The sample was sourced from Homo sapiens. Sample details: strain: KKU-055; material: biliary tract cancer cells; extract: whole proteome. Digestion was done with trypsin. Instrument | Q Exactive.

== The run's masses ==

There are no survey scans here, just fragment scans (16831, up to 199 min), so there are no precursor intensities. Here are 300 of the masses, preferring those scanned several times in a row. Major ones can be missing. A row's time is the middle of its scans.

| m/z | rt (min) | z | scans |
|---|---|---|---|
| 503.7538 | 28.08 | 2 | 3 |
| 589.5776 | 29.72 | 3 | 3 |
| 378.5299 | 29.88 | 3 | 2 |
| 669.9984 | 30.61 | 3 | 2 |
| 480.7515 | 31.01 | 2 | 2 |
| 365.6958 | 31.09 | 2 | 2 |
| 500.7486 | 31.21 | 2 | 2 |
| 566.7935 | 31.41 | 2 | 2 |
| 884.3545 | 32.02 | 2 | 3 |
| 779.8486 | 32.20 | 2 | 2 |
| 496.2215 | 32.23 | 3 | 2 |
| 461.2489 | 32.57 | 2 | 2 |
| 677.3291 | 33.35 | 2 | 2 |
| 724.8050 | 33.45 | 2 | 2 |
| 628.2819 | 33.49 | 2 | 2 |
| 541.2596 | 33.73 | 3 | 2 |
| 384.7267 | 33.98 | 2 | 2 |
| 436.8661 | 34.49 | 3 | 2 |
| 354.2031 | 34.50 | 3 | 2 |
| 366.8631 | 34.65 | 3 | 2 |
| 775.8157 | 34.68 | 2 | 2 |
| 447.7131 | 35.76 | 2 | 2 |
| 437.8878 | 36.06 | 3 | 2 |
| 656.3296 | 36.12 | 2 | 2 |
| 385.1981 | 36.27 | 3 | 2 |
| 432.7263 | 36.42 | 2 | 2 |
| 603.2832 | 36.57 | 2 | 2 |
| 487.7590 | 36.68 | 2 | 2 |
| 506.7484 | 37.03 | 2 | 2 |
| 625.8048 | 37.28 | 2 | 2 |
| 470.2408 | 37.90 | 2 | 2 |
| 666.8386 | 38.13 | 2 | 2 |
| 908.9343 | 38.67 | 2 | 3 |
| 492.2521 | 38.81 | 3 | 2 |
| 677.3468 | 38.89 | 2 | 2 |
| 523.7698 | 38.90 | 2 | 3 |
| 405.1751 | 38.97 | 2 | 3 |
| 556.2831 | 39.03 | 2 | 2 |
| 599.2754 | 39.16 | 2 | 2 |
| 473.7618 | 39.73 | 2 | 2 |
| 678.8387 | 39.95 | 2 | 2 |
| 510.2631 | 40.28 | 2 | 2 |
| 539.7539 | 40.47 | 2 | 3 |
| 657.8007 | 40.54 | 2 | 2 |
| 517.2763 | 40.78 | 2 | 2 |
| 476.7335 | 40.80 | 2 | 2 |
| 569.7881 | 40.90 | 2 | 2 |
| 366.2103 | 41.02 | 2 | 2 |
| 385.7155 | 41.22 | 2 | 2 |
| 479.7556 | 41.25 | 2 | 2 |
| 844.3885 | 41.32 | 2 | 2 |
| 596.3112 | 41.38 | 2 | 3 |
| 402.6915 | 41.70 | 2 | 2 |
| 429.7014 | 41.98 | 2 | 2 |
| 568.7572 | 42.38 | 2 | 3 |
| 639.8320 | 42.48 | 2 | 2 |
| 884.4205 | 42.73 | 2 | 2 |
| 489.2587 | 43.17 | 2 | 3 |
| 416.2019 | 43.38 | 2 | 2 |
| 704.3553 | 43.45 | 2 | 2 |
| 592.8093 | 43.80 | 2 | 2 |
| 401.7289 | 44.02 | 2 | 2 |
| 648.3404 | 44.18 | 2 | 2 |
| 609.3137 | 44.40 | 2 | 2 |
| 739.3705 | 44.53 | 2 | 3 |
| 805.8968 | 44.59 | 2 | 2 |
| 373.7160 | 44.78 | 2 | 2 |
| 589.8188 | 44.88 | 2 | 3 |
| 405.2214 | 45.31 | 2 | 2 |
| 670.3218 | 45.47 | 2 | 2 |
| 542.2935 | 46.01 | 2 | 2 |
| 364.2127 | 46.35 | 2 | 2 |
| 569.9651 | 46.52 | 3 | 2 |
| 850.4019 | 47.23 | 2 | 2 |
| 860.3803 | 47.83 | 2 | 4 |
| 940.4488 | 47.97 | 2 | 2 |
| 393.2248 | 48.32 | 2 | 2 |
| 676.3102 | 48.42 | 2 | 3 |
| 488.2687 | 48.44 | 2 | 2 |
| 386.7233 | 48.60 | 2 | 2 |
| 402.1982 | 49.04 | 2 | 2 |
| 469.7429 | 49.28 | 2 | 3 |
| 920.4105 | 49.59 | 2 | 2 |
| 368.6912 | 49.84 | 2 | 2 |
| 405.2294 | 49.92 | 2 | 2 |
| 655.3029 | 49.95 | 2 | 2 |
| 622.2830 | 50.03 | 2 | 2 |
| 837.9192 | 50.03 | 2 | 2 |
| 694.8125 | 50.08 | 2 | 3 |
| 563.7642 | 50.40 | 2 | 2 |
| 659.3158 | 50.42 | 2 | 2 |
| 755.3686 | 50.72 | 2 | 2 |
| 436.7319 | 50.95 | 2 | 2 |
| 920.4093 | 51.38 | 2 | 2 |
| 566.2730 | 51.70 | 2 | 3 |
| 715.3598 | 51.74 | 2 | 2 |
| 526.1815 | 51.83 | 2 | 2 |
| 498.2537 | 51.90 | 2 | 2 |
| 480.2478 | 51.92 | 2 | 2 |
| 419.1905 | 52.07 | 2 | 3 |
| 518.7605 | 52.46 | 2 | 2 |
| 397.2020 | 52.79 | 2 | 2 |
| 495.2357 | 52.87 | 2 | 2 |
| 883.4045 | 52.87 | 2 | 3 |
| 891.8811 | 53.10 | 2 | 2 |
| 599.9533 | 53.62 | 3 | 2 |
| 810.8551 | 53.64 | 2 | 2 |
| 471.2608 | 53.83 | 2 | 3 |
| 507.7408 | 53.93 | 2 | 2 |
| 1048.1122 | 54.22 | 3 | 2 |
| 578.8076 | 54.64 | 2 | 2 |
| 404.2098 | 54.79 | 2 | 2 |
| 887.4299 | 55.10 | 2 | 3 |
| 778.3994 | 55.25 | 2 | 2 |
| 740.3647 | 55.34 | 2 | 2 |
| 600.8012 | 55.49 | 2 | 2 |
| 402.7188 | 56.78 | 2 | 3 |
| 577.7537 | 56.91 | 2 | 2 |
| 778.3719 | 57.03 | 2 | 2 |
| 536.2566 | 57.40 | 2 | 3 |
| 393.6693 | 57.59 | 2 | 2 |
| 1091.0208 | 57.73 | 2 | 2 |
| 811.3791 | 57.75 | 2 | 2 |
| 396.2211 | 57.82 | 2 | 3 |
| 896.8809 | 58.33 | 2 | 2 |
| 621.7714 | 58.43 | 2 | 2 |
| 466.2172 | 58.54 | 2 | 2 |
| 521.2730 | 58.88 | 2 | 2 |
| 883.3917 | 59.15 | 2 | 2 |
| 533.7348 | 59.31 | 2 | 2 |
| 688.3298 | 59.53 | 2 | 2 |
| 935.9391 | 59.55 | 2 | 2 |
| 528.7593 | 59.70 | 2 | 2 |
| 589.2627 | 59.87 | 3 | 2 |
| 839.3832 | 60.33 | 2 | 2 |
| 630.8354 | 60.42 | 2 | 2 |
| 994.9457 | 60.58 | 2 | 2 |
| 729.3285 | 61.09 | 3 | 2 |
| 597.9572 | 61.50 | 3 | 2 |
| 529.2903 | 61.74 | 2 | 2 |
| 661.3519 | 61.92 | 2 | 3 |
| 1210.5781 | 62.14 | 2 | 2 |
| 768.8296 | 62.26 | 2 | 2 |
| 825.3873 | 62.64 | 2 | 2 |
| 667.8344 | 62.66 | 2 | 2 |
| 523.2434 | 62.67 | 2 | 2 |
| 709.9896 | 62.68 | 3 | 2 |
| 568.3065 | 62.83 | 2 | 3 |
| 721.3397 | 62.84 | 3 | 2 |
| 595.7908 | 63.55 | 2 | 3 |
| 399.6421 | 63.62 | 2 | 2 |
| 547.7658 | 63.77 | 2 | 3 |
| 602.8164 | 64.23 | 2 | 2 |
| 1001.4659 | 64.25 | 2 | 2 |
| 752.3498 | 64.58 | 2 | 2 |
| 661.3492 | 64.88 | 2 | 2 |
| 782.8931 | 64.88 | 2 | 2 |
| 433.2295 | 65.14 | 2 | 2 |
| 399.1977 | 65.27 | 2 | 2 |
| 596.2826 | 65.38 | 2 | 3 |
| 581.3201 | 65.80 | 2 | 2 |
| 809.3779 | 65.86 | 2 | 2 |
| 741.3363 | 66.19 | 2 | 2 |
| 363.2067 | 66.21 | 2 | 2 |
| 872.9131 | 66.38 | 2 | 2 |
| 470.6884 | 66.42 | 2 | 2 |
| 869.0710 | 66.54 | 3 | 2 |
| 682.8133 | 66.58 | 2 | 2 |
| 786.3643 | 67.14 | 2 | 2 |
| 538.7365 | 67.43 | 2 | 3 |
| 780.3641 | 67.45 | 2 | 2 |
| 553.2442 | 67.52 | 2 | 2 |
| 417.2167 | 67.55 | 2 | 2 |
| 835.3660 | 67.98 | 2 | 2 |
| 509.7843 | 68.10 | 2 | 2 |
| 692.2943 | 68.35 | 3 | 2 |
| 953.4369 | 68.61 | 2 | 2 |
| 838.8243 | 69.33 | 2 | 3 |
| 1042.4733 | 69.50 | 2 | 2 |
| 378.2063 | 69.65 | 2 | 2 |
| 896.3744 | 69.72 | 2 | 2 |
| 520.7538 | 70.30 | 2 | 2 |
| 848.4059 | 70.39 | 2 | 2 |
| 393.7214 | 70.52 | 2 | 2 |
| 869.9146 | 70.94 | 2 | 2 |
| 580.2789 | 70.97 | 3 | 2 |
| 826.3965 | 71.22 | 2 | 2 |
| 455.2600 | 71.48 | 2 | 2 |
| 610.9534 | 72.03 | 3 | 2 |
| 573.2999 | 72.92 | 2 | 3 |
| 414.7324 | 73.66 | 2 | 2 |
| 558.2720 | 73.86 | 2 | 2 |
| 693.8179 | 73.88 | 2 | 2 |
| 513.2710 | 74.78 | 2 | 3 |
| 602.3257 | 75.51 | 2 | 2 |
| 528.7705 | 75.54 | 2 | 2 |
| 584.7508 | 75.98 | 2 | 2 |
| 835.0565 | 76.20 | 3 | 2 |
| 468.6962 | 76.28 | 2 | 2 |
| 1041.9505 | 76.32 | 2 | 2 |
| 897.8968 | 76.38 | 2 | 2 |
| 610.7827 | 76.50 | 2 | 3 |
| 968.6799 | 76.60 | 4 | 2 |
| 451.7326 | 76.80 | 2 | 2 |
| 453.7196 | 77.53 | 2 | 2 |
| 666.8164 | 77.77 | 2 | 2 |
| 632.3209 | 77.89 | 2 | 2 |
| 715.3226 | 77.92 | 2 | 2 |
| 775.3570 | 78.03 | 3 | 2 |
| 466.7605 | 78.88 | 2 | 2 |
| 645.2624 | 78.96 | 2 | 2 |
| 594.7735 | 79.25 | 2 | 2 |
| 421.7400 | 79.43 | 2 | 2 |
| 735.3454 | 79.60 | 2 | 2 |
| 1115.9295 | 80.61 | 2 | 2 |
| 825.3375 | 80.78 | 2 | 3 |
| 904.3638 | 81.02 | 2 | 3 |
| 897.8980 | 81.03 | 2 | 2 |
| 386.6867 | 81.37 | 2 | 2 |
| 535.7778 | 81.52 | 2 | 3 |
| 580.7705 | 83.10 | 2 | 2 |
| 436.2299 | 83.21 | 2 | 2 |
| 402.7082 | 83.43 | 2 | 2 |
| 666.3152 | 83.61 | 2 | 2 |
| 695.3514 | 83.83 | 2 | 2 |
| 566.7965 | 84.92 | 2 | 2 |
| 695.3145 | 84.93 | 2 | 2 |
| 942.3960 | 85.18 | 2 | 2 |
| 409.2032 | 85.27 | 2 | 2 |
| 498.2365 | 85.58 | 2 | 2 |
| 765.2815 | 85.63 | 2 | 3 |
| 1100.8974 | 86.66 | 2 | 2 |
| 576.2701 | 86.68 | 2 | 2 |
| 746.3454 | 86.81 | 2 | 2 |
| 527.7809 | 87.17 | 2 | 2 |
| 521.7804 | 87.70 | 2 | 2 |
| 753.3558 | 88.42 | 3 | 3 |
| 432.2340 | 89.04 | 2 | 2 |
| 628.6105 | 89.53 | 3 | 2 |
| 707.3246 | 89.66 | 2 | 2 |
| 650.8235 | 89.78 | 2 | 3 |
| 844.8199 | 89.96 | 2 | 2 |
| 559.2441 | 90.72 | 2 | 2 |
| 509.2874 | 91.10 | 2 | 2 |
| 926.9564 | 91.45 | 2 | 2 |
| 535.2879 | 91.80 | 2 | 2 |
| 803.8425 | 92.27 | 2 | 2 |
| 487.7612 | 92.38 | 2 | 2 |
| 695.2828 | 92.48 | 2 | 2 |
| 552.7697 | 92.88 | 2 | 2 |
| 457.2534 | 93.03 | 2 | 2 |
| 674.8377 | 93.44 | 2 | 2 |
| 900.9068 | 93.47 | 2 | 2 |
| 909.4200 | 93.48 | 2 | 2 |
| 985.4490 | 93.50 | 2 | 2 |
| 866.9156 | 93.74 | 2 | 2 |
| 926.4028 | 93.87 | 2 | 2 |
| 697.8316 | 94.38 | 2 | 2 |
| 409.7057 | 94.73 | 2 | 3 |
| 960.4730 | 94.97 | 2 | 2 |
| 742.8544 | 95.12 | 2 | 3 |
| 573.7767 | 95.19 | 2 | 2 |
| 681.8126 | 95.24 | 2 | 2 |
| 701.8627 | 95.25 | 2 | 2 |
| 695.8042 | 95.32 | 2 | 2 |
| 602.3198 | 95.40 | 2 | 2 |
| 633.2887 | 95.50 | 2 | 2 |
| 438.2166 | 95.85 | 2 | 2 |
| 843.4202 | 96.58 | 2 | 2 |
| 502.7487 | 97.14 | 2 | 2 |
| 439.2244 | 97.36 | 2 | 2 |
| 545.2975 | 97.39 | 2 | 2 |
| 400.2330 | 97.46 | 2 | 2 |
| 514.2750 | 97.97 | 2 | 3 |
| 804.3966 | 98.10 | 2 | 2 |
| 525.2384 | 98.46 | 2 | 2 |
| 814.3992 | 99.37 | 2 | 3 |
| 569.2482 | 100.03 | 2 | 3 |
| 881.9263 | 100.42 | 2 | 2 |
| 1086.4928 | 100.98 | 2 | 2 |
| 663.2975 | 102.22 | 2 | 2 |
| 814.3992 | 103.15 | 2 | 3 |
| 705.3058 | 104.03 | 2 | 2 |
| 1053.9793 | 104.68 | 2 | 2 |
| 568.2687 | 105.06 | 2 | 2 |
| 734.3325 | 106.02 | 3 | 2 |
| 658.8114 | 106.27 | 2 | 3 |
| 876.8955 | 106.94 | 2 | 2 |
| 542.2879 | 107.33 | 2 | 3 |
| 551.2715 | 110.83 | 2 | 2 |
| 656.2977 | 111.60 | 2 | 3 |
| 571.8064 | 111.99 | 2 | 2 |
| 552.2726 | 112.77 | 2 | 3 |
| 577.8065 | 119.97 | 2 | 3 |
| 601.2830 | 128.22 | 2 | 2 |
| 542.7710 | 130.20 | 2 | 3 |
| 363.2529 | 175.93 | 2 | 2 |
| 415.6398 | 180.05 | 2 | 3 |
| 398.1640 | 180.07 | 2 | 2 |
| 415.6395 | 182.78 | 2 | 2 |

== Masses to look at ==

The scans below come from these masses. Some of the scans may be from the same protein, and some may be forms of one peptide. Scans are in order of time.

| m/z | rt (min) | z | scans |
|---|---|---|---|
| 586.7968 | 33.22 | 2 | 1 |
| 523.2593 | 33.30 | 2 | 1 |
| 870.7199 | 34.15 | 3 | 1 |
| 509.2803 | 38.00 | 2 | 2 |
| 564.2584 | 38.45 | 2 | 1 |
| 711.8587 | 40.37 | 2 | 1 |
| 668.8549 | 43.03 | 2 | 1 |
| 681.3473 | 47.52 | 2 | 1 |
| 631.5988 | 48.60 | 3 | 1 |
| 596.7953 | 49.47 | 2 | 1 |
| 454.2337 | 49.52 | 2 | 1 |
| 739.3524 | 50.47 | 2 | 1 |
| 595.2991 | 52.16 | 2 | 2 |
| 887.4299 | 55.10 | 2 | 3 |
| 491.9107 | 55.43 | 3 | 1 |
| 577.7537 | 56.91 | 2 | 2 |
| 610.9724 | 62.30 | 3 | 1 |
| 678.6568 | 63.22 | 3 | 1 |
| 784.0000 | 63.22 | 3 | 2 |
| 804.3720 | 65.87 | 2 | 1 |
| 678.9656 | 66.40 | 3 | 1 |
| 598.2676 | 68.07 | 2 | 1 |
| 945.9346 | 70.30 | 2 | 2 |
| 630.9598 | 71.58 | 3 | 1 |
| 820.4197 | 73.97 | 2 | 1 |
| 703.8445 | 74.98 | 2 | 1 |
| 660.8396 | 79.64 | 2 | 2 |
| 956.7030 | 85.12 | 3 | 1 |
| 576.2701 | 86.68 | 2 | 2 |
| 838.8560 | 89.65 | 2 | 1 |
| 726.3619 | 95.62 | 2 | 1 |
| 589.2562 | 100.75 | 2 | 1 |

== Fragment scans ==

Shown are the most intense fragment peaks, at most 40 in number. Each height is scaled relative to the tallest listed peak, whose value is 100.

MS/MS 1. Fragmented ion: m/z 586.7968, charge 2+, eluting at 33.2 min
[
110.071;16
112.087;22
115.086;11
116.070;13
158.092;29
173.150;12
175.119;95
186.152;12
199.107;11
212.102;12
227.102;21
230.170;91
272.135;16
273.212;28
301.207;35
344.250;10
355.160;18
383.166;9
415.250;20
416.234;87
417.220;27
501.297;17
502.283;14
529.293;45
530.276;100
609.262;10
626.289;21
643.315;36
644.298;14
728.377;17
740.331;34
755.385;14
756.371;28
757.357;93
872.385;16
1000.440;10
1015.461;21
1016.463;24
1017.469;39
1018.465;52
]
Marked peaks: 175.119 y1 +R; 417.220 y3 +QN; 643.315 y5 +PE; 757.357 y6 +N; 872.385 y7 +N(+0.98); 301.207 b1 +(+229.16)-A; 416.234 b2 +N(+0.98); 530.276 b3 +N; 756.371 b5 +PE; 158.092 y1-17; 272.135 y2-17; 626.289 y5-17; 740.331 y6-17; 273.212 a1; 502.283 a3; 728.377 a5; 199.107 internal PE-28; 212.102 internal NP; 227.102 internal PE; 355.160 internal PEQ; 112.087 imm(R-17); 230.170 intact tag
Rank 1: (+229.16)-AN(+0.98)NPEQNR (almost certain)

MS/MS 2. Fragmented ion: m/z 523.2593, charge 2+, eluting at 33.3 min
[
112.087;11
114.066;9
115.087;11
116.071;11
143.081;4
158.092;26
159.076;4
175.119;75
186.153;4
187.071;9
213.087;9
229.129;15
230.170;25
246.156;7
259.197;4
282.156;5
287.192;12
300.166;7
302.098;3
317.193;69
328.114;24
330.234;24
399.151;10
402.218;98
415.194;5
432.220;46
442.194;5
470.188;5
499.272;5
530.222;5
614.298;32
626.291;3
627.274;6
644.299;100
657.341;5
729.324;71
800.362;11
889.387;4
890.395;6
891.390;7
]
Marked peaks: 175.119 y1 +R; 246.156 y2 +A; 317.193 y3 +A; 432.220 y4 +D; 644.299 y6 +PD; 287.192 b1 +(+229.16)-G; 402.218 b2 +D; 499.272 b3 +P; 614.298 b4 +D; 729.324 b5 +D; 800.362 b6 +A; 158.092 y1-17; 229.129 y2-17; 300.166 y3-17; 415.194 y4-17; 530.222 y5-17; 626.291 y6-18; 627.274 y6-17; 259.197 a1; 115.087 internal AA-28; 143.081 internal AA; 159.076 internal DA-28; 187.071 internal DA; 213.087 internal DP; 302.098 internal DDA; 328.114 internal DPD; 399.151 internal PDDA; 470.188 internal PDDAA; 112.087 imm(R-17); 230.170 intact tag
Rank 1: (+229.16)-GDPDDAAR (almost certain)

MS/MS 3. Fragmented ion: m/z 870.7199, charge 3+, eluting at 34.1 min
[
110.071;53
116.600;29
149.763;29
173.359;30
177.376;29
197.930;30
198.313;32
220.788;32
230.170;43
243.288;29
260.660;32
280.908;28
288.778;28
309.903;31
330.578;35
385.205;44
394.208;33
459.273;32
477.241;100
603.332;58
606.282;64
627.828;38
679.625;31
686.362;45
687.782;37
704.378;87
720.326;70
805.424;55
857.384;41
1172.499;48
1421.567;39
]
Marked peaks: 477.241 y5; 606.282 y6 +E; 720.326 y7 +N; 857.384 y8 +H; 1172.499 y12; 687.782 y14(2+) +SD; 459.273 b3 +(+229.16)-AAS; 603.332 b5 +SG; 704.378 b6 +T; 805.424 b7 +T; 686.362 b6-18; 110.071 imm(H); 230.170 intact tag
Rank 1: (+229.16)-AASSGTTASEGSSDGSGNHNEGSTGR (highly likely)

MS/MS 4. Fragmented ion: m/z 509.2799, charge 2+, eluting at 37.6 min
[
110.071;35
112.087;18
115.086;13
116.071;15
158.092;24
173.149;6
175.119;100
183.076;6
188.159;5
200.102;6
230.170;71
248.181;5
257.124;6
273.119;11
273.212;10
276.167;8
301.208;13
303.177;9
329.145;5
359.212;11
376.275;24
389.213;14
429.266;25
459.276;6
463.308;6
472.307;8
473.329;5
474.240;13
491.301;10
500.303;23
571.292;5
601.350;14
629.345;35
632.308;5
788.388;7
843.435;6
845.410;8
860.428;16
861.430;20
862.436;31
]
Marked peaks: 175.119 y1 +R; 389.213 y3 +VD; 301.208 b1 +(+229.16)-A; 429.266 b2 +Q; 500.303 b3 +A; 629.345 b4 +E; 843.435 b6 +VD; 158.092 y1-17; 273.119 y2-17; 273.212 a1; 472.307 a3; 601.350 a4; 200.102 internal QA; 329.145 internal QAE; 112.087 imm(R-17); 230.170 intact tag
Rank 1: (+229.16)-AQAEVDR (highly likely)

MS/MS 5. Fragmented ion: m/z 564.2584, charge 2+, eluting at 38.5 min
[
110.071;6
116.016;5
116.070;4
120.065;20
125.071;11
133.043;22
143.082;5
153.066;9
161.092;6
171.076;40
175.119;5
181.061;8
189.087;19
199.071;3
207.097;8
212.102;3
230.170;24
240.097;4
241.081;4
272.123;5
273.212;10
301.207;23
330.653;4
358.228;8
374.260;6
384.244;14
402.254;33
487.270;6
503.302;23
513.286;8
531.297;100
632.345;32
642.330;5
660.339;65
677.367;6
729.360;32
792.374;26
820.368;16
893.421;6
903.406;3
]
Marked peaks: 120.065 y1 +T; 207.097 y2 +S; 301.207 b1 +(+229.16)-A; 402.254 b2 +T; 531.297 b3 +E; 660.339 b4 +E; 820.368 b5 +C(+57.02); 189.087 y2-18; 384.244 b2-18; 513.286 b3-18; 642.330 b4-18; 903.406 b6-18; 273.212 a1; 374.260 a2; 503.302 a3; 632.345 a4; 792.374 a5; 133.043 imm(C(cam)); 230.170 intact tag
Rank 1: (+229.16)-ATEEC(+57.02)TST (almost certain)

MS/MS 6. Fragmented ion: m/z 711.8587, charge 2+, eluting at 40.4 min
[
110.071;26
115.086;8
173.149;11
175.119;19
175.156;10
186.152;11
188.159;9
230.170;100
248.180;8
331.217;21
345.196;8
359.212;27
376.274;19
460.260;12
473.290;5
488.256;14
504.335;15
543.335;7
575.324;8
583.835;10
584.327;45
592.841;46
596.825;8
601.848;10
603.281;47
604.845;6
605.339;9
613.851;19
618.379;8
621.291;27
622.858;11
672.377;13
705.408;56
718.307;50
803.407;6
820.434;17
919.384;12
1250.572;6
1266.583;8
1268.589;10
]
Marked peaks: 376.274 y1 +K(+229.16); 504.335 y2 +Q; 618.379 y3 +N; 705.408 y4 +S; 820.434 y5 +N(+0.98); 359.212 b1 +(+229.16)-E; 488.256 b2 +E; 603.281 b3 +D; 718.307 b4 +N(+0.98); 919.384 b6 +SN; 803.407 y5-17; 331.217 a1; 460.260 a2; 230.170 intact tag
Rank 1: (+229.16)-EEDN(+0.98)SNQK(+229.16) (almost certain)

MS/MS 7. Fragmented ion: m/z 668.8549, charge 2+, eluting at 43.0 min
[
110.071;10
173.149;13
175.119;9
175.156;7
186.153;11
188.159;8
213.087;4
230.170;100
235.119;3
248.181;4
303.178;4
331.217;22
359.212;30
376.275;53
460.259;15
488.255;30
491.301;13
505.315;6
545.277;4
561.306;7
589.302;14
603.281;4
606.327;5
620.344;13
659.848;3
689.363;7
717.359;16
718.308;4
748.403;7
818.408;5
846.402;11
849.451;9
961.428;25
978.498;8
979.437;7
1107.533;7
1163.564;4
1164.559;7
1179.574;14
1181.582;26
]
Marked peaks: 376.275 y1 +K(+229.16); 491.301 y2 +D; 620.344 y3 +E; 748.403 y4 +Q; 849.451 y5 +T; 978.498 y6 +E; 359.212 b1 +(+229.16)-E; 488.255 b2 +E; 589.302 b3 +T; 717.359 b4 +Q; 846.402 b5 +E; 961.428 b6 +D; 331.217 a1; 460.259 a2; 561.306 a3; 689.363 a4; 818.408 a5; 659.848 precursor-18(2+); 230.170 intact tag
Rank 1: (+229.16)-EETQEDK(+229.16) (almost certain)

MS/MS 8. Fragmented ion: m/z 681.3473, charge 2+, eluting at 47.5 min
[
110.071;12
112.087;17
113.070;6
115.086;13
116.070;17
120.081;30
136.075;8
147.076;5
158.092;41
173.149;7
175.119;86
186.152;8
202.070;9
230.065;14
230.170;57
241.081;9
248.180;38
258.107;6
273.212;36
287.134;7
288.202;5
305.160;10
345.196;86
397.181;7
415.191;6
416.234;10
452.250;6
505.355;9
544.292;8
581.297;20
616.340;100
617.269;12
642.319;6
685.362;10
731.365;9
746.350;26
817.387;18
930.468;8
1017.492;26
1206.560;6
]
Marked peaks: 175.119 y1 +R; 616.340 y5; 731.365 y6 +N(+0.98); 1017.492 y9 +AQS; 345.196 b1 +(+229.16)-N(+0.98); 416.234 b2 +A; 544.292 b3 +Q; 746.350 b5 +SN(+0.98); 817.387 b6 +A; 930.468 b7 +L; 158.092 y1-17; 287.134 y2-17; 415.191 y3-17; 258.107 internal QE; 112.087 imm(R-17); 230.170 intact tag
Rank 1: (+229.16)-N(+0.98)AQSN(+0.98)ALQER (almost certain)

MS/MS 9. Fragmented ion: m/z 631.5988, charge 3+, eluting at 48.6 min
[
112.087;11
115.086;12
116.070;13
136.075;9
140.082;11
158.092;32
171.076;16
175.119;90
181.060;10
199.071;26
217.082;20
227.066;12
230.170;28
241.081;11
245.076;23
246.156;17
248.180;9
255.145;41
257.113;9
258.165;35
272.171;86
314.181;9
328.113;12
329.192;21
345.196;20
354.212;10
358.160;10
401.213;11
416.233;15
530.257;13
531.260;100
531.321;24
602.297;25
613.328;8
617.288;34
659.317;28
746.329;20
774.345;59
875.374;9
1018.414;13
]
Marked peaks: 175.119 y1 +R; 272.171 y2 +P; 401.213 y3 +E; 530.257 y4 +E; 617.288 y5 +S; 746.329 y6 +E; 875.374 y7 +E; 345.196 b1 +(+229.16)-D; 416.233 b2 +A; 531.260 b3 +D; 602.297 b4 +A; 659.317 b5 +G; 774.345 b6 +D; 1018.414 b8 +ED; 158.092 y1-17; 255.145 y2-17; 199.071 internal ES-18; 217.082 internal ES; 227.066 internal DE-18; 245.076 internal DE; 112.087 imm(R-17); 230.170 intact tag
Rank 1: (+229.16)-DADAGDEDEESEEPR (almost certain)

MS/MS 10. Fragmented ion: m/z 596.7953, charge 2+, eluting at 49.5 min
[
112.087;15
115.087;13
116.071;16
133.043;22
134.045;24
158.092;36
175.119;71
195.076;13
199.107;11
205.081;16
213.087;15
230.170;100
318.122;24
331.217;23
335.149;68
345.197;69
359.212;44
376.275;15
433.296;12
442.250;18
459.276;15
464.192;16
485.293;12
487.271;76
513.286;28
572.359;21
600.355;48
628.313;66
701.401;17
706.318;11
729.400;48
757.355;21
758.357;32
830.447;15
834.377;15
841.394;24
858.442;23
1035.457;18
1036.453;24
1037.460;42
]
Marked peaks: 175.119 y1 +R; 335.149 y2 +C(+57.02); 464.192 y3 +E; 706.318 y5 +LE; 834.377 y6 +Q; 359.212 b1 +(+229.16)-E; 487.271 b2 +Q; 600.355 b3 +L; 729.400 b4 +E; 858.442 b5 +E; 158.092 y1-17; 318.122 y2-17; 331.217 a1; 459.276 a2; 572.359 a3; 701.401 a4; 830.447 a5; 112.087 imm(R-17); 133.043 imm(C(cam)); 230.170 intact tag
Rank 1: (+229.16)-EQLEEC(+57.02)R (almost certain)

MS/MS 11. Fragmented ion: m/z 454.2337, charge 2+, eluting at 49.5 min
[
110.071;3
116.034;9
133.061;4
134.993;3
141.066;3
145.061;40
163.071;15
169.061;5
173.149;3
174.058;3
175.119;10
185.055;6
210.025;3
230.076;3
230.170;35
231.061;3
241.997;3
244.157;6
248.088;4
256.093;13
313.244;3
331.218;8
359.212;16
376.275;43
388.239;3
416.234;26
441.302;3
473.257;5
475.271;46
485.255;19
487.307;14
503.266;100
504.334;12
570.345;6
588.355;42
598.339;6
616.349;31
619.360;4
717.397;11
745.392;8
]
Marked peaks: 163.071 y2 +GS; 359.212 b1 +(+229.16)-E; 416.234 b2 +G; 503.266 b3 +S; 616.349 b4 +L; 745.392 b5 +E; 145.061 y2-18; 485.255 b3-18; 598.339 b4-18; 331.218 a1; 388.239 a2; 475.271 a3; 588.355 a4; 717.397 a5; 230.170 intact tag
Rank 1: (+229.16)-EGSLEGS (highly likely)

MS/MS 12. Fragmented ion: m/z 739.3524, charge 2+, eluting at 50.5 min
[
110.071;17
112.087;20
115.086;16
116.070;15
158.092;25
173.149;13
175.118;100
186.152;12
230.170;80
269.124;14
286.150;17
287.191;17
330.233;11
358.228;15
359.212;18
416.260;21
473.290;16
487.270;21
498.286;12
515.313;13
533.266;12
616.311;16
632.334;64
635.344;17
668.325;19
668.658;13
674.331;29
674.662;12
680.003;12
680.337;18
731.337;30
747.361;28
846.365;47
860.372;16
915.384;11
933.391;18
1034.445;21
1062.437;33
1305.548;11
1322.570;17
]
Marked peaks: 175.118 y1 +R; 416.260 y3 +LQ; 632.334 y5 +SE; 747.361 y6 +D; 287.191 b1 +(+229.16)-G; 358.228 b2 +A; 487.270 b3 +E; 616.311 b4 +E; 731.337 b5 +D; 846.365 b6 +D; 933.391 b7 +S; 1062.437 b8 +E; 158.092 y1-17; 286.150 y2-17; 915.384 b7-18; 330.233 a2; 1034.445 a8; 112.087 imm(R-17); 230.170 intact tag
Rank 1: (+229.16)-GAEEDDSELQR (almost certain)

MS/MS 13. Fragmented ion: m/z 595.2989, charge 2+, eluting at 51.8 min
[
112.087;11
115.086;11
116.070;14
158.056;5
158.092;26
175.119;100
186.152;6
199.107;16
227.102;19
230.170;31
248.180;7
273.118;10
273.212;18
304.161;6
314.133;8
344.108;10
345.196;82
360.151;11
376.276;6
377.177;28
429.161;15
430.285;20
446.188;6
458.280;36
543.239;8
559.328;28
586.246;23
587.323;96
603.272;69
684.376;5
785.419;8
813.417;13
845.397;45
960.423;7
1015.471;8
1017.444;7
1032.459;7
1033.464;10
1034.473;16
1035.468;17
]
Marked peaks: 175.119 y1 +R; 377.177 y3 +SD; 603.272 y5 +PE; 845.397 y7 +LE; 345.196 b1 +(+229.16)-D; 458.280 b2 +L; 587.323 b3 +E; 684.376 b4 +P; 813.417 b5 +E; 1015.471 b7 +SD; 158.092 y1-17; 273.118 y2-17; 360.151 y3-17; 586.246 y5-17; 430.285 a2; 559.328 a3; 785.419 a5; 199.107 internal EP-28; 227.102 internal EP; 314.133 internal PES; 429.161 internal PESD; 112.087 imm(R-17); 230.170 intact tag
Rank 1: (+229.16)-DLEPESDR (almost certain)

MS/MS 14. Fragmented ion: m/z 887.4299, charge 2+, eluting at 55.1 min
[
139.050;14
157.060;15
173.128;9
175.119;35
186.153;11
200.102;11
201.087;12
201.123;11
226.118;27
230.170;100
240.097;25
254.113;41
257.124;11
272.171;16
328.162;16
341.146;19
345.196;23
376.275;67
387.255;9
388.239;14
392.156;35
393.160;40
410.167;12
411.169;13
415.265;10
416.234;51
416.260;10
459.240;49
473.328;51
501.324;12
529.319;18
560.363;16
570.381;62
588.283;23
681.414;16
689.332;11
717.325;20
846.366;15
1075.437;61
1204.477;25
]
Marked peaks: 376.275 y1 +K(+229.16); 473.328 y2 +P; 570.381 y3 +P; 459.240 b3 +(+229.16)-GGD; 588.283 b4 +E; 717.325 b5 +E; 846.366 b6 +E; 1075.437 b8 +ND; 1204.477 b9 +E; 681.414 y4-18; 689.332 a5; 230.170 intact tag
Rank 1: (+229.16)-GGDEEENDEPPK(+229.16) (almost certain)

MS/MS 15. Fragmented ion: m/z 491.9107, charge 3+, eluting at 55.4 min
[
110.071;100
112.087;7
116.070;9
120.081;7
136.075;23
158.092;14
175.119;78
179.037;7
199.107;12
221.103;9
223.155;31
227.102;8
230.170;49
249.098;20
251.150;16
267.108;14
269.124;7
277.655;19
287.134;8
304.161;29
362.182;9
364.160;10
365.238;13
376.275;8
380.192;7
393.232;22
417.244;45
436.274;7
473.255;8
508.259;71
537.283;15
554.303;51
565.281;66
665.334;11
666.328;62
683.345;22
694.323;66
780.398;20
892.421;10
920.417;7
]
Marked peaks: 175.119 y1 +R; 304.161 y2 +E; 417.244 y3 +I; 554.303 y4 +H; 277.655 y4(2+); 683.345 y5 +E; 780.398 y6 +P; 393.232 b1 +(+229.16)-Y; 508.259 b2 +N(+0.98); 565.281 b3 +G; 694.323 b4 +E; 920.417 b6 +PE; 158.092 y1-17; 287.134 y2-17; 665.334 y5-18; 892.421 y7-17; 365.238 a1; 537.283 a3; 666.328 a4; 199.107 internal EP-28; 223.155 internal HI-28; 227.102 internal EP; 249.098 internal EH-18; 251.150 internal HI; 267.108 internal EH; 362.182 internal EHI-18; 364.160 internal PEH; 380.192 internal EHI; 110.071 imm(H); 112.087 imm(R-17); 136.075 imm(Y); 230.170 intact tag
Rank 1: (+229.16)-YN(+0.98)GEPEHIER (almost certain)

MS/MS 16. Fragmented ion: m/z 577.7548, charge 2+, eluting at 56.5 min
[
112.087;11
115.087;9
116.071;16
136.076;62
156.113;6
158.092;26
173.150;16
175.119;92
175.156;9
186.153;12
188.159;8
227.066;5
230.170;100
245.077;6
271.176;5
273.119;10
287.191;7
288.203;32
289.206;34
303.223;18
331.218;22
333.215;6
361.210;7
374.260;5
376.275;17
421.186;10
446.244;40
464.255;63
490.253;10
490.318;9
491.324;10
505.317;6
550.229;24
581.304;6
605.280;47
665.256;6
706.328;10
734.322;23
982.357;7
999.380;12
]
Marked peaks: 175.119 y1 +R; 421.186 y3 +MD; 550.229 y4 +E; 665.256 y5 +D; 361.210 b1 +(+229.16)-M; 490.253 b2 +E; 605.280 b3 +D; 734.322 b4 +E; 158.092 y1-17; 273.119 y2-17; 333.215 a1; 706.328 a4; 112.087 imm(R-17); 230.170 intact tag
Rank 1: (+229.16)-MEDEMDR (almost certain)

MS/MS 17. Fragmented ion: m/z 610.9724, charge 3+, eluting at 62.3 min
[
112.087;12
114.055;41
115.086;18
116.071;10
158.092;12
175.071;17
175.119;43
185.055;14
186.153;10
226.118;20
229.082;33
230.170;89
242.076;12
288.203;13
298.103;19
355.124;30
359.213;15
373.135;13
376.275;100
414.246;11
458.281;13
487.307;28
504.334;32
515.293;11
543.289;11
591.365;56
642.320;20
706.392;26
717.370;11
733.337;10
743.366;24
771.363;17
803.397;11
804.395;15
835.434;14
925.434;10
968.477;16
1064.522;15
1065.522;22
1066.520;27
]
Marked peaks: 376.275 y1 +K(+229.16); 504.334 y2 +Q; 591.365 y3 +S; 706.392 y4 +D; 835.434 y5 +E; 114.055 b1 +(+42.01)-A; 229.082 b2 +D; 373.135 b4 +SG; 642.320 b6 +LR; 771.363 b7 +E; 487.307 y2-17; 298.103 b3-18; 355.124 b4-18; 743.366 a7; 226.118 internal PQ; 414.246 internal SGLR; 112.087 imm(R-17); 230.170 intact tag
Rank 1: (+42.01)-ADSGLREPQEDSQK(+229.16) (almost certain)

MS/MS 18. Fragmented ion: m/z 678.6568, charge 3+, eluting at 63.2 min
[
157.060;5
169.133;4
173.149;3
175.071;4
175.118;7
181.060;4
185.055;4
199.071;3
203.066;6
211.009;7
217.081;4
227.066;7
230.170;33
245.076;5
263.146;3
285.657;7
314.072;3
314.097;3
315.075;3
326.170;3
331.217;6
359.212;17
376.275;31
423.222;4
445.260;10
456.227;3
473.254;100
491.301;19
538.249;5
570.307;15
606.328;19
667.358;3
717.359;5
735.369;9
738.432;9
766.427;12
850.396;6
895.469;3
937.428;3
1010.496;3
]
Marked peaks: 376.275 y1 +K(+229.16); 491.301 y2 +D; 606.328 y3 +D; 735.369 y4 +E; 850.396 y5 +D; 937.428 y6 +S; 359.212 b1 +(+229.16)-E; 473.254 b2 +N; 570.307 b3 +P; 667.358 b4 +P; 766.427 b5 +V; 895.469 b6 +E; 1010.496 b7 +D; 717.359 y4-18; 456.227 b2-17; 331.217 a1; 445.260 a2; 738.432 a5; 157.060 internal SS-18; 175.071 internal SS; 185.055 internal DS-18; 203.066 internal DS; 217.081 internal ED-28; 227.066 internal ED-18; 245.076 internal ED; 326.170 internal PVE; 423.222 internal PPVE; 538.249 internal PPVED; 230.170 intact tag
Rank 1: (+229.16)-ENPPVEDSSDEDDK(+229.16) (almost certain)

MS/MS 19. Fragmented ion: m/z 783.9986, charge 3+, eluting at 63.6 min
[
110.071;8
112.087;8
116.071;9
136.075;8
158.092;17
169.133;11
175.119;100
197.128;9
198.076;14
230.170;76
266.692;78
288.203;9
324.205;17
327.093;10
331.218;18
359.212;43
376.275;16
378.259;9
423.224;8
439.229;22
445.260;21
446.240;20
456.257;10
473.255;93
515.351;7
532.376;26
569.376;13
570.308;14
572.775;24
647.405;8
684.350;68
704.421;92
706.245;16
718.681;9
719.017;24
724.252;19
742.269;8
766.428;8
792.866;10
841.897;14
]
Against scan 18, this peptide measures about 316.03 Da heavier. The peaks in common include that scan's b1, b2, b3 and b5.
Marked peaks: 175.119 y1 +R; 532.376 y2 +K(+229.16); 266.692 y2(2+); 647.405 y3 +D; 324.205 y3(2+); 446.240 y5(2+) +ED; 359.212 b1 +(+229.16)-E; 473.255 b2 +N; 570.308 b3 +P; 766.428 b5 +PV; 158.092 y1-17; 515.351 y2-17; 331.218 a1; 445.260 a2; 169.133 internal PV-28; 197.128 internal PV; 423.224 internal PPVE; 112.087 imm(R-17); 230.170 intact tag
Rank 1: (+229.16)-ENPPVEDS(+79.97)S(+79.97)DEDDK(+229.16)R (almost certain)

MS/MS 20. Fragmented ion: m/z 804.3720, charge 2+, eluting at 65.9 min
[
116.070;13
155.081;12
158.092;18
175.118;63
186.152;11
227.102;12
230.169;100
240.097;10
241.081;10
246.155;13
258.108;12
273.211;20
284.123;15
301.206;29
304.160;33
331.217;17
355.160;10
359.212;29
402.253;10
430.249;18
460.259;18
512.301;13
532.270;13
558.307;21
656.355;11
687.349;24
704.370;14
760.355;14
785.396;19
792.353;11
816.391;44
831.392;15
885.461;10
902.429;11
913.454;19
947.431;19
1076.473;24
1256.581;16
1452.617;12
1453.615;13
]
Marked peaks: 175.118 y1 +R; 304.160 y2 +E; 532.270 y4 +VE; 792.353 y6 +ME; 301.206 b1 +(+229.16)-A; 430.249 b2 +E; 558.307 b3 +Q; 687.349 b4 +E; 816.391 b5 +E; 947.431 b6 +M; 1076.473 b7 +E; 158.092 y1-17; 273.211 a1; 402.253 a2; 240.097 internal EQ-18; 258.108 internal EQ; 230.169 intact tag
Rank 1: (+229.16)-AEQEEMEVEER (almost certain)

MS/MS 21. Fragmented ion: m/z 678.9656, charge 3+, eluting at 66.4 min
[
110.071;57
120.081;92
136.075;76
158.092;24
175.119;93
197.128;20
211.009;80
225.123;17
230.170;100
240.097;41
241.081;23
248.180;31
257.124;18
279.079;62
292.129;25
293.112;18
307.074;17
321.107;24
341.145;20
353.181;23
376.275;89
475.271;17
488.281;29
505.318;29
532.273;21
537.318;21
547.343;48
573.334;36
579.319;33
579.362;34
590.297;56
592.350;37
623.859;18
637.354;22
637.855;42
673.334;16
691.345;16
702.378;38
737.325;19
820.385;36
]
Marked peaks: 175.119 y1 +R; 737.325 y6; 475.271 b3 +(+229.16)-SSA; 590.297 b4 +D; 691.345 b5 +T; 820.385 b6 +E; 158.092 y1-17; 673.334 b5-18; 120.081 imm(F); 230.170 intact tag
Rank 1: (+229.16)-SSADTEFSDEC(+57.02)TTAER (highly likely)

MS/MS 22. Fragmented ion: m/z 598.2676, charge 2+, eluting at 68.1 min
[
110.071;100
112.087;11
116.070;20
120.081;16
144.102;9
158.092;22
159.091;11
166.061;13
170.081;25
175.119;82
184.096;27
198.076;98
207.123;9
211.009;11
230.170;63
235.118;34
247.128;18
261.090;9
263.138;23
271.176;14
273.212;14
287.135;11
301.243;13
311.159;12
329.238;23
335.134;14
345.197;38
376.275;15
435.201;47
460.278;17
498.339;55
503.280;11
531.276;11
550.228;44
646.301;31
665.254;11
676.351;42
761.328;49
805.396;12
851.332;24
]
Marked peaks: 175.119 y1 +R; 435.201 y3 +ME; 550.228 y4 +D; 665.254 y5 +N(+0.98); 851.332 y6 +W; 345.197 b1 +(+229.16)-D; 531.276 b2 +W; 646.301 b3 +N(+0.98); 761.328 b4 +D; 158.092 y1-17; 287.135 y2-17; 503.280 a2; 112.087 imm(R-17); 159.091 imm(W); 230.170 intact tag
Rank 1: (+229.16)-DWN(+0.98)DMER (almost certain)

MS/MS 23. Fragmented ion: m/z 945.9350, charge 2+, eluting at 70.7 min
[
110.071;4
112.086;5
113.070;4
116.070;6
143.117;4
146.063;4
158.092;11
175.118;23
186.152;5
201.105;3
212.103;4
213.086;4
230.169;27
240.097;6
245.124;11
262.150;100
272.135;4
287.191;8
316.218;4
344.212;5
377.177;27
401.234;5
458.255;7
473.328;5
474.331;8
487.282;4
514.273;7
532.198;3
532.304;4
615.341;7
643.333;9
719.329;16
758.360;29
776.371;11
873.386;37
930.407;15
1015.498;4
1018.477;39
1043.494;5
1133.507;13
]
Marked peaks: 175.118 y1 +R; 262.150 y2 +S; 377.177 y3 +D; 719.329 y7; 1018.477 y10 +GLE; 1133.507 y11 +N(+0.98); 287.191 b1 +(+229.16)-G; 344.212 b2 +G; 401.234 b3 +G; 458.255 b4 +G; 643.333 b6 +GQ; 758.360 b7 +D; 873.386 b8 +N(+0.98); 930.407 b9 +G; 1043.494 b10 +L; 158.092 y1-17; 245.124 y2-17; 532.198 y5-17; 316.218 a2; 615.341 a6; 1015.498 a10; 112.086 imm(R-17); 230.169 intact tag
Rank 1: (+229.16)-GGGGGQDN(+0.98)GLEGLGN(+0.98)DSR (almost certain)

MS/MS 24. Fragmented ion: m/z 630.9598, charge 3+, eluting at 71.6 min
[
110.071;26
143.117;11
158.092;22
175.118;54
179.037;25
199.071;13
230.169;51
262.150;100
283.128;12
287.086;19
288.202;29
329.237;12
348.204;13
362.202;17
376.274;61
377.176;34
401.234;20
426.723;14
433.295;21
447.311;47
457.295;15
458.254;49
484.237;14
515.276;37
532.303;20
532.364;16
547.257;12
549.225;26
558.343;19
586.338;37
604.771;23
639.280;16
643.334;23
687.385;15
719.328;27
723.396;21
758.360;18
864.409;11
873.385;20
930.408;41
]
The same neutral mass as scan 23, at another charge. Shared peaks include scan 23's b6, b7, b8, b9, y1, y2, y3 and y7.
Marked peaks: 175.118 y1 +R; 262.150 y2 +S; 377.176 y3 +D; 549.225 y5 +GN(+0.98); 719.328 y7 +GL; 401.234 b3 +(+229.16)-GGG; 458.254 b4 +G; 515.276 b5 +G; 643.334 b6 +Q; 758.360 b7 +D; 873.385 b8 +N(+0.98); 930.408 b9 +G; 158.092 y1-17; 230.169 intact tag
Rank 1: (+229.16)-GGGGGQDN(+0.98)GLEGLGN(+0.98)DSR (almost certain)

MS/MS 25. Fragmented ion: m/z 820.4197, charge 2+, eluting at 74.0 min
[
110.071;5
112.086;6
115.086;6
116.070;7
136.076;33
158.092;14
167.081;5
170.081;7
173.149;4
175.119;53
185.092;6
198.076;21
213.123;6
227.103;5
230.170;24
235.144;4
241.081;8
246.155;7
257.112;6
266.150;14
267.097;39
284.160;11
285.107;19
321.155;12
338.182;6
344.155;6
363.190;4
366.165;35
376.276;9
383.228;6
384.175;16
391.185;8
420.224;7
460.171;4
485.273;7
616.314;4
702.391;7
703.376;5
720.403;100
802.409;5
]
Marked peaks: none
Rank 1: no confident match

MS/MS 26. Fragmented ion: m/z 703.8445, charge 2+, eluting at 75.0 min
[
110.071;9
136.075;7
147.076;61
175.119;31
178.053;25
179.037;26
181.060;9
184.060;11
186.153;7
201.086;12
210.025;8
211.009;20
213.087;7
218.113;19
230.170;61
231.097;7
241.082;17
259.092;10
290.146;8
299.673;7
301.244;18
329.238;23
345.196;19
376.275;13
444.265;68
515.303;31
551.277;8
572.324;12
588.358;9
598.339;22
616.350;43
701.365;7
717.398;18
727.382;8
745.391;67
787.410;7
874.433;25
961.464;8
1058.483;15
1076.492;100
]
Marked peaks: 147.076 y1 +Q; 218.113 y2 +A; 329.238 b1 +(+229.16)-V; 444.265 b2 +D; 515.303 b3 +A; 616.350 b4 +T; 745.391 b5 +E; 874.433 b6 +E; 961.464 b7 +S; 1076.492 b8 +D; 201.086 y2-17; 598.339 b4-18; 727.382 b5-18; 1058.483 b8-18; 301.244 a1; 588.358 a4; 717.398 a5; 213.087 internal TE-18; 231.097 internal TE; 241.082 internal EE-18; 259.092 internal EE; 230.170 intact tag
Rank 1: (+229.16)-VDATEESDLAQ (almost certain)

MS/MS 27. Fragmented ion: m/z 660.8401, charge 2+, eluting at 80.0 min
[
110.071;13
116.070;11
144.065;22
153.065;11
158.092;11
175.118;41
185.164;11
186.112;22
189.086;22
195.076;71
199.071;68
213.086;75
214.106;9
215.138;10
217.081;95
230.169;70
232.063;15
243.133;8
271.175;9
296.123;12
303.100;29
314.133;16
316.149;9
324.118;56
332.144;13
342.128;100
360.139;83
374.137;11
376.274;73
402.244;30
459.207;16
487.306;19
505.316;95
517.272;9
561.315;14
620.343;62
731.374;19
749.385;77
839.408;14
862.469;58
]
Marked peaks: 376.274 y1 +K(+229.16); 505.316 y2 +E; 620.343 y3 +D; 749.385 y4 +E; 862.469 y5 +I; 144.065 b1 +(+42.01)-T; 360.139 b3 +SE; 459.207 b4 +V; 487.306 y2-18; 731.374 y4-18; 213.086 b2-18; 342.128 b3-18; 116.070 a1; 332.144 a3; 189.086 internal SE-28; 199.071 internal SE-18; 215.138 internal IE-28; 217.081 internal SE; 243.133 internal IE; 316.149 internal SEV; 230.169 intact tag
Rank 1: (+42.01)-TSEVIEDEK(+229.16) (almost certain)

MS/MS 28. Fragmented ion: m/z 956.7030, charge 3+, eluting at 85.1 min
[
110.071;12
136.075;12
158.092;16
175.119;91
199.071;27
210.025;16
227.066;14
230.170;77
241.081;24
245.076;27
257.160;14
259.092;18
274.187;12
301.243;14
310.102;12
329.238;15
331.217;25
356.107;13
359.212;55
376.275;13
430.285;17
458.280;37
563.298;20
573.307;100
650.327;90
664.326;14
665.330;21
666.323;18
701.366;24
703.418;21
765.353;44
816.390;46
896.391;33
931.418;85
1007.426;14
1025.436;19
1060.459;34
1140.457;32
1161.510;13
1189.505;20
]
Marked peaks: 175.119 y1 +R; 274.187 y2 +V; 563.298 y5 +GTM; 650.327 y6 +S; 765.353 y7 +D; 896.391 y8 +M; 1025.436 y9 +E; 1140.457 y10 +D; 359.212 b1 +(+229.16)-E; 458.280 b2 +V; 573.307 b3 +D; 701.366 b4 +Q; 816.390 b5 +D; 931.418 b6 +D; 1060.459 b7 +E; 1189.505 b8 +E; 158.092 y1-17; 257.160 y2-17; 1007.426 y9-18; 331.217 a1; 430.285 a2; 1161.510 a8; 227.066 internal DE-18; 241.081 internal EE-18; 245.076 internal DE; 259.092 internal EE; 230.170 intact tag
Rank 1: (+229.16)-EVDQDDEENS(+79.97)EEDEMDSGTMVR (almost certain)

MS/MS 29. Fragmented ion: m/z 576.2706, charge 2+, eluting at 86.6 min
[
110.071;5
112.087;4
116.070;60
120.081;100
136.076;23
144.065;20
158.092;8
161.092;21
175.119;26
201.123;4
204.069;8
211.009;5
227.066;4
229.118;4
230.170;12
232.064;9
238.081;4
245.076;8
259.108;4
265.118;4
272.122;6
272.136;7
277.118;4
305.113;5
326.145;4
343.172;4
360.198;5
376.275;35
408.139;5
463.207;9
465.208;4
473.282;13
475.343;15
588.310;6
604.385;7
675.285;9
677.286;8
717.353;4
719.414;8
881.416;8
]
Marked peaks: none
Rank 1: no peptide assigned

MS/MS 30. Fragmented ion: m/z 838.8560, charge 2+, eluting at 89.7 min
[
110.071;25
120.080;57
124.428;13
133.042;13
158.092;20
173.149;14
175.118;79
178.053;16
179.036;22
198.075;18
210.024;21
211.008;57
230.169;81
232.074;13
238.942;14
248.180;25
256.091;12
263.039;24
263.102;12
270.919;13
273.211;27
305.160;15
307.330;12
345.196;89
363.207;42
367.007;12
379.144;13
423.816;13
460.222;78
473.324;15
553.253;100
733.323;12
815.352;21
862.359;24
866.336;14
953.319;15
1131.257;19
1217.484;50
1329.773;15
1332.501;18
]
Marked peaks: 175.118 y1 +R; 553.253 y4 +C(+57.02)AF; 815.352 y6 +FD; 1217.484 y10; 1332.501 y11 +N(+0.98); 345.196 b1 +(+229.16)-N(+0.98); 460.222 b2 +N(+0.98); 733.323 b5 +SGE; 862.359 b6 +E; 158.092 y1-17; 305.160 y2-17; 232.074 internal C(+57.02)A; 263.102 internal FD; 379.144 internal C(+57.02)AF; 120.080 imm(F); 133.042 imm(C(cam)); 230.169 intact tag
Rank 1: (+229.16)-N(+0.98)N(+0.98)SGEEFDC(+57.02)AFR (almost certain)

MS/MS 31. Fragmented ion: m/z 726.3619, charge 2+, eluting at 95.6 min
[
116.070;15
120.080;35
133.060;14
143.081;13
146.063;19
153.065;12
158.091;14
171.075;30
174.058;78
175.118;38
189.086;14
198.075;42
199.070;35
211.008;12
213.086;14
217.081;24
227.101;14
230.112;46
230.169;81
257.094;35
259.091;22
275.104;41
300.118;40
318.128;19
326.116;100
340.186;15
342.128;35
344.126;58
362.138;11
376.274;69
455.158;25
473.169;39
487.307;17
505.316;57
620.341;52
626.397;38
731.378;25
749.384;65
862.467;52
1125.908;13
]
Relative to scan 27, this peptide measures about 131.04 Da heavier. The peaks in common include that scan's y1, y2, y3, y4 and y5. Moved by the same mass: that scan's b1 to 275.104 (b2 here).
Marked peaks: 376.274 y1 +K(+229.16); 505.316 y2 +E; 620.341 y3 +D; 749.384 y4 +E; 862.467 y5 +I; 174.058 b1 +(+42.01)-M; 275.104 b2 +T; 362.138 b3 +S; 487.307 y2-18; 731.378 y4-18; 257.094 b2-18; 344.126 b3-18; 473.169 b4-18; 146.063 a1; 171.075 internal TS-18; 189.086 internal TS; 199.070 internal SE-18; 217.081 internal SE; 300.118 internal TSE-18; 318.128 internal TSE; 230.169 intact tag
Rank 1: (+42.01)-MTSEVIEDEK(+229.16) (almost certain)

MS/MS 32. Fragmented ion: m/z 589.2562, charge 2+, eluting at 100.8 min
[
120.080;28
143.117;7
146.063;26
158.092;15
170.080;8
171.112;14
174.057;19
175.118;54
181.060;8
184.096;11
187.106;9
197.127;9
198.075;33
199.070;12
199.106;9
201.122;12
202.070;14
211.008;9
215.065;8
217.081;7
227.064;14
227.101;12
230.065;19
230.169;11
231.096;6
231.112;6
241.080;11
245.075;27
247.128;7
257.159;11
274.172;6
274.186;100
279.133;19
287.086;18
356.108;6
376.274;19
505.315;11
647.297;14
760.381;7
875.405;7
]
Marked peaks: 175.118 y1 +R; 274.186 y2 +V; 647.297 y5 +EED; 760.381 y6 +L; 875.405 y7 +D; 174.057 b1 +(+42.01)-M; 158.092 y1-17; 257.159 y2-17; 146.063 a1
Rank 1: (+42.01)-MEDLEEDVR (almost certain)

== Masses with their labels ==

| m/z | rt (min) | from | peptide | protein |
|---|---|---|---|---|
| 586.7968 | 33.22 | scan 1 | (+229.16)-AN(+0.98)NPEQNR | SND1 |
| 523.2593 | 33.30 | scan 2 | (+229.16)-GDPDDAAR | NCDN |
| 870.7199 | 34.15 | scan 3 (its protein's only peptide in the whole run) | (+229.16)-AASSGTTASEGSSDGSGNHNEGSTGR | TNRC6C (rests on one peptide) |
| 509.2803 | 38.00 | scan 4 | (+229.16)-AQAEVDR | ERC1 (or a close relative) |
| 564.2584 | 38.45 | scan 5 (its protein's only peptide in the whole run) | (+229.16)-ATEEC(+57.02)TST | MRPL39 (rests on one peptide) |
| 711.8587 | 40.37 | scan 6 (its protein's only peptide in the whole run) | (+229.16)-EEDN(+0.98)SNQK(+229.16) | QSER1 (rests on one peptide) |
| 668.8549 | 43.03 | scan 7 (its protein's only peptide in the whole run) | (+229.16)-EETQEDK(+229.16) | PTPN1 (rests on one peptide) |
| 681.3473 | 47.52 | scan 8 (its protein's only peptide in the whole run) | (+229.16)-N(+0.98)AQSN(+0.98)ALQER | IGF2R (rests on one peptide) |
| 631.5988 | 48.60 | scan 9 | (+229.16)-DADAGDEDEESEEPR | OGFR |
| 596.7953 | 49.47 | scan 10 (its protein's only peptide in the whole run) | (+229.16)-EQLEEC(+57.02)R | EXOC5 (rests on one peptide) |
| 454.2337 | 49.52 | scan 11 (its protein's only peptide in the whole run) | (+229.16)-EGSLEGS | NUP85 (rests on one peptide) |
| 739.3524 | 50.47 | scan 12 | (+229.16)-GAEEDDSELQR | NCBP3 |
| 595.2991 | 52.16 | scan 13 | (+229.16)-DLEPESDR | ACIN1 |
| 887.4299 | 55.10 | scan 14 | (+229.16)-GGDEEENDEPPK(+229.16) | NUP50 |
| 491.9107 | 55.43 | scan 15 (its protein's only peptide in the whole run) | (+229.16)-YN(+0.98)GEPEHIER | LBR (rests on one peptide) |
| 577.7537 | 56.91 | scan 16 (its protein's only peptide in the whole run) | (+229.16)-MEDEMDR | VPS51 (rests on one peptide) |
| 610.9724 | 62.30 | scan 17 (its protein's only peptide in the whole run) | (+42.01)-ADSGLREPQEDSQK(+229.16) | TOR1AIP2 (rests on one peptide) |
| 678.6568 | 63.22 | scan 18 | (+229.16)-ENPPVEDSSDEDDK(+229.16) | STT3B |
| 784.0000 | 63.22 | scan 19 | (+229.16)-ENPPVEDS(+79.97)S(+79.97)DEDDK(+229.16)R | STT3B |
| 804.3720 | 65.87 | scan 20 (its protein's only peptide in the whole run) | (+229.16)-AEQEEMEVEER | PIP4K2B (rests on one peptide) |
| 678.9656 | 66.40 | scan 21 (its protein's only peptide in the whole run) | (+229.16)-SSADTEFSDEC(+57.02)TTAER | YTHDC2 (rests on one peptide) |
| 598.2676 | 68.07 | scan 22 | (+229.16)-DWN(+0.98)DMER | ACTR1A (or a close relative) |
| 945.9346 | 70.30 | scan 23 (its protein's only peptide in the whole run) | (+229.16)-GGGGGQDN(+0.98)GLEGLGN(+0.98)DSR | SNRNP70 (rests on one peptide) |
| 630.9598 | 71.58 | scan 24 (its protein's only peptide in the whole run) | (+229.16)-GGGGGQDN(+0.98)GLEGLGN(+0.98)DSR | SNRNP70 (rests on one peptide) |
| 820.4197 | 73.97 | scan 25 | unlabelled | - |
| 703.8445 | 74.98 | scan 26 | (+229.16)-VDATEESDLAQ | P4HB |
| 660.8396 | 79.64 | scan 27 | (+42.01)-TSEVIEDEK(+229.16) | NTMT1 |
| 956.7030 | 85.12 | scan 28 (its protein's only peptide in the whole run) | (+229.16)-EVDQDDEENS(+79.97)EEDEMDSGTMVR | STK4 (rests on one peptide) |
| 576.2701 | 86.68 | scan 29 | unlabelled | - |
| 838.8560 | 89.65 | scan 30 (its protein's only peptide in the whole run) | (+229.16)-N(+0.98)N(+0.98)SGEEFDC(+57.02)AFR | NSUN2 (rests on one peptide) |
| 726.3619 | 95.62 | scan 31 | (+42.01)-MTSEVIEDEK(+229.16) | NTMT1 |
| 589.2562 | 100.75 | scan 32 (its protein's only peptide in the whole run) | (+42.01)-MEDLEEDVR | PSRC1 (or a close relative) (rests on one peptide) |

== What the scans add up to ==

- Scans 18 and 19: 2 peptides of Dolichyl-diphosphooligosaccharide--protein glycosyltransferase subunit STT3B (STT3B, Q8TCJ2). These scans cover residues 491-505 of its 826 residues.
- Scans 27 and 31: 2 peptides of N-terminal Xaa-Pro-Lys N-methyltransferase 1 (NTMT1, Q9BV86). These scans cover residues 1-10 of its 223 residues.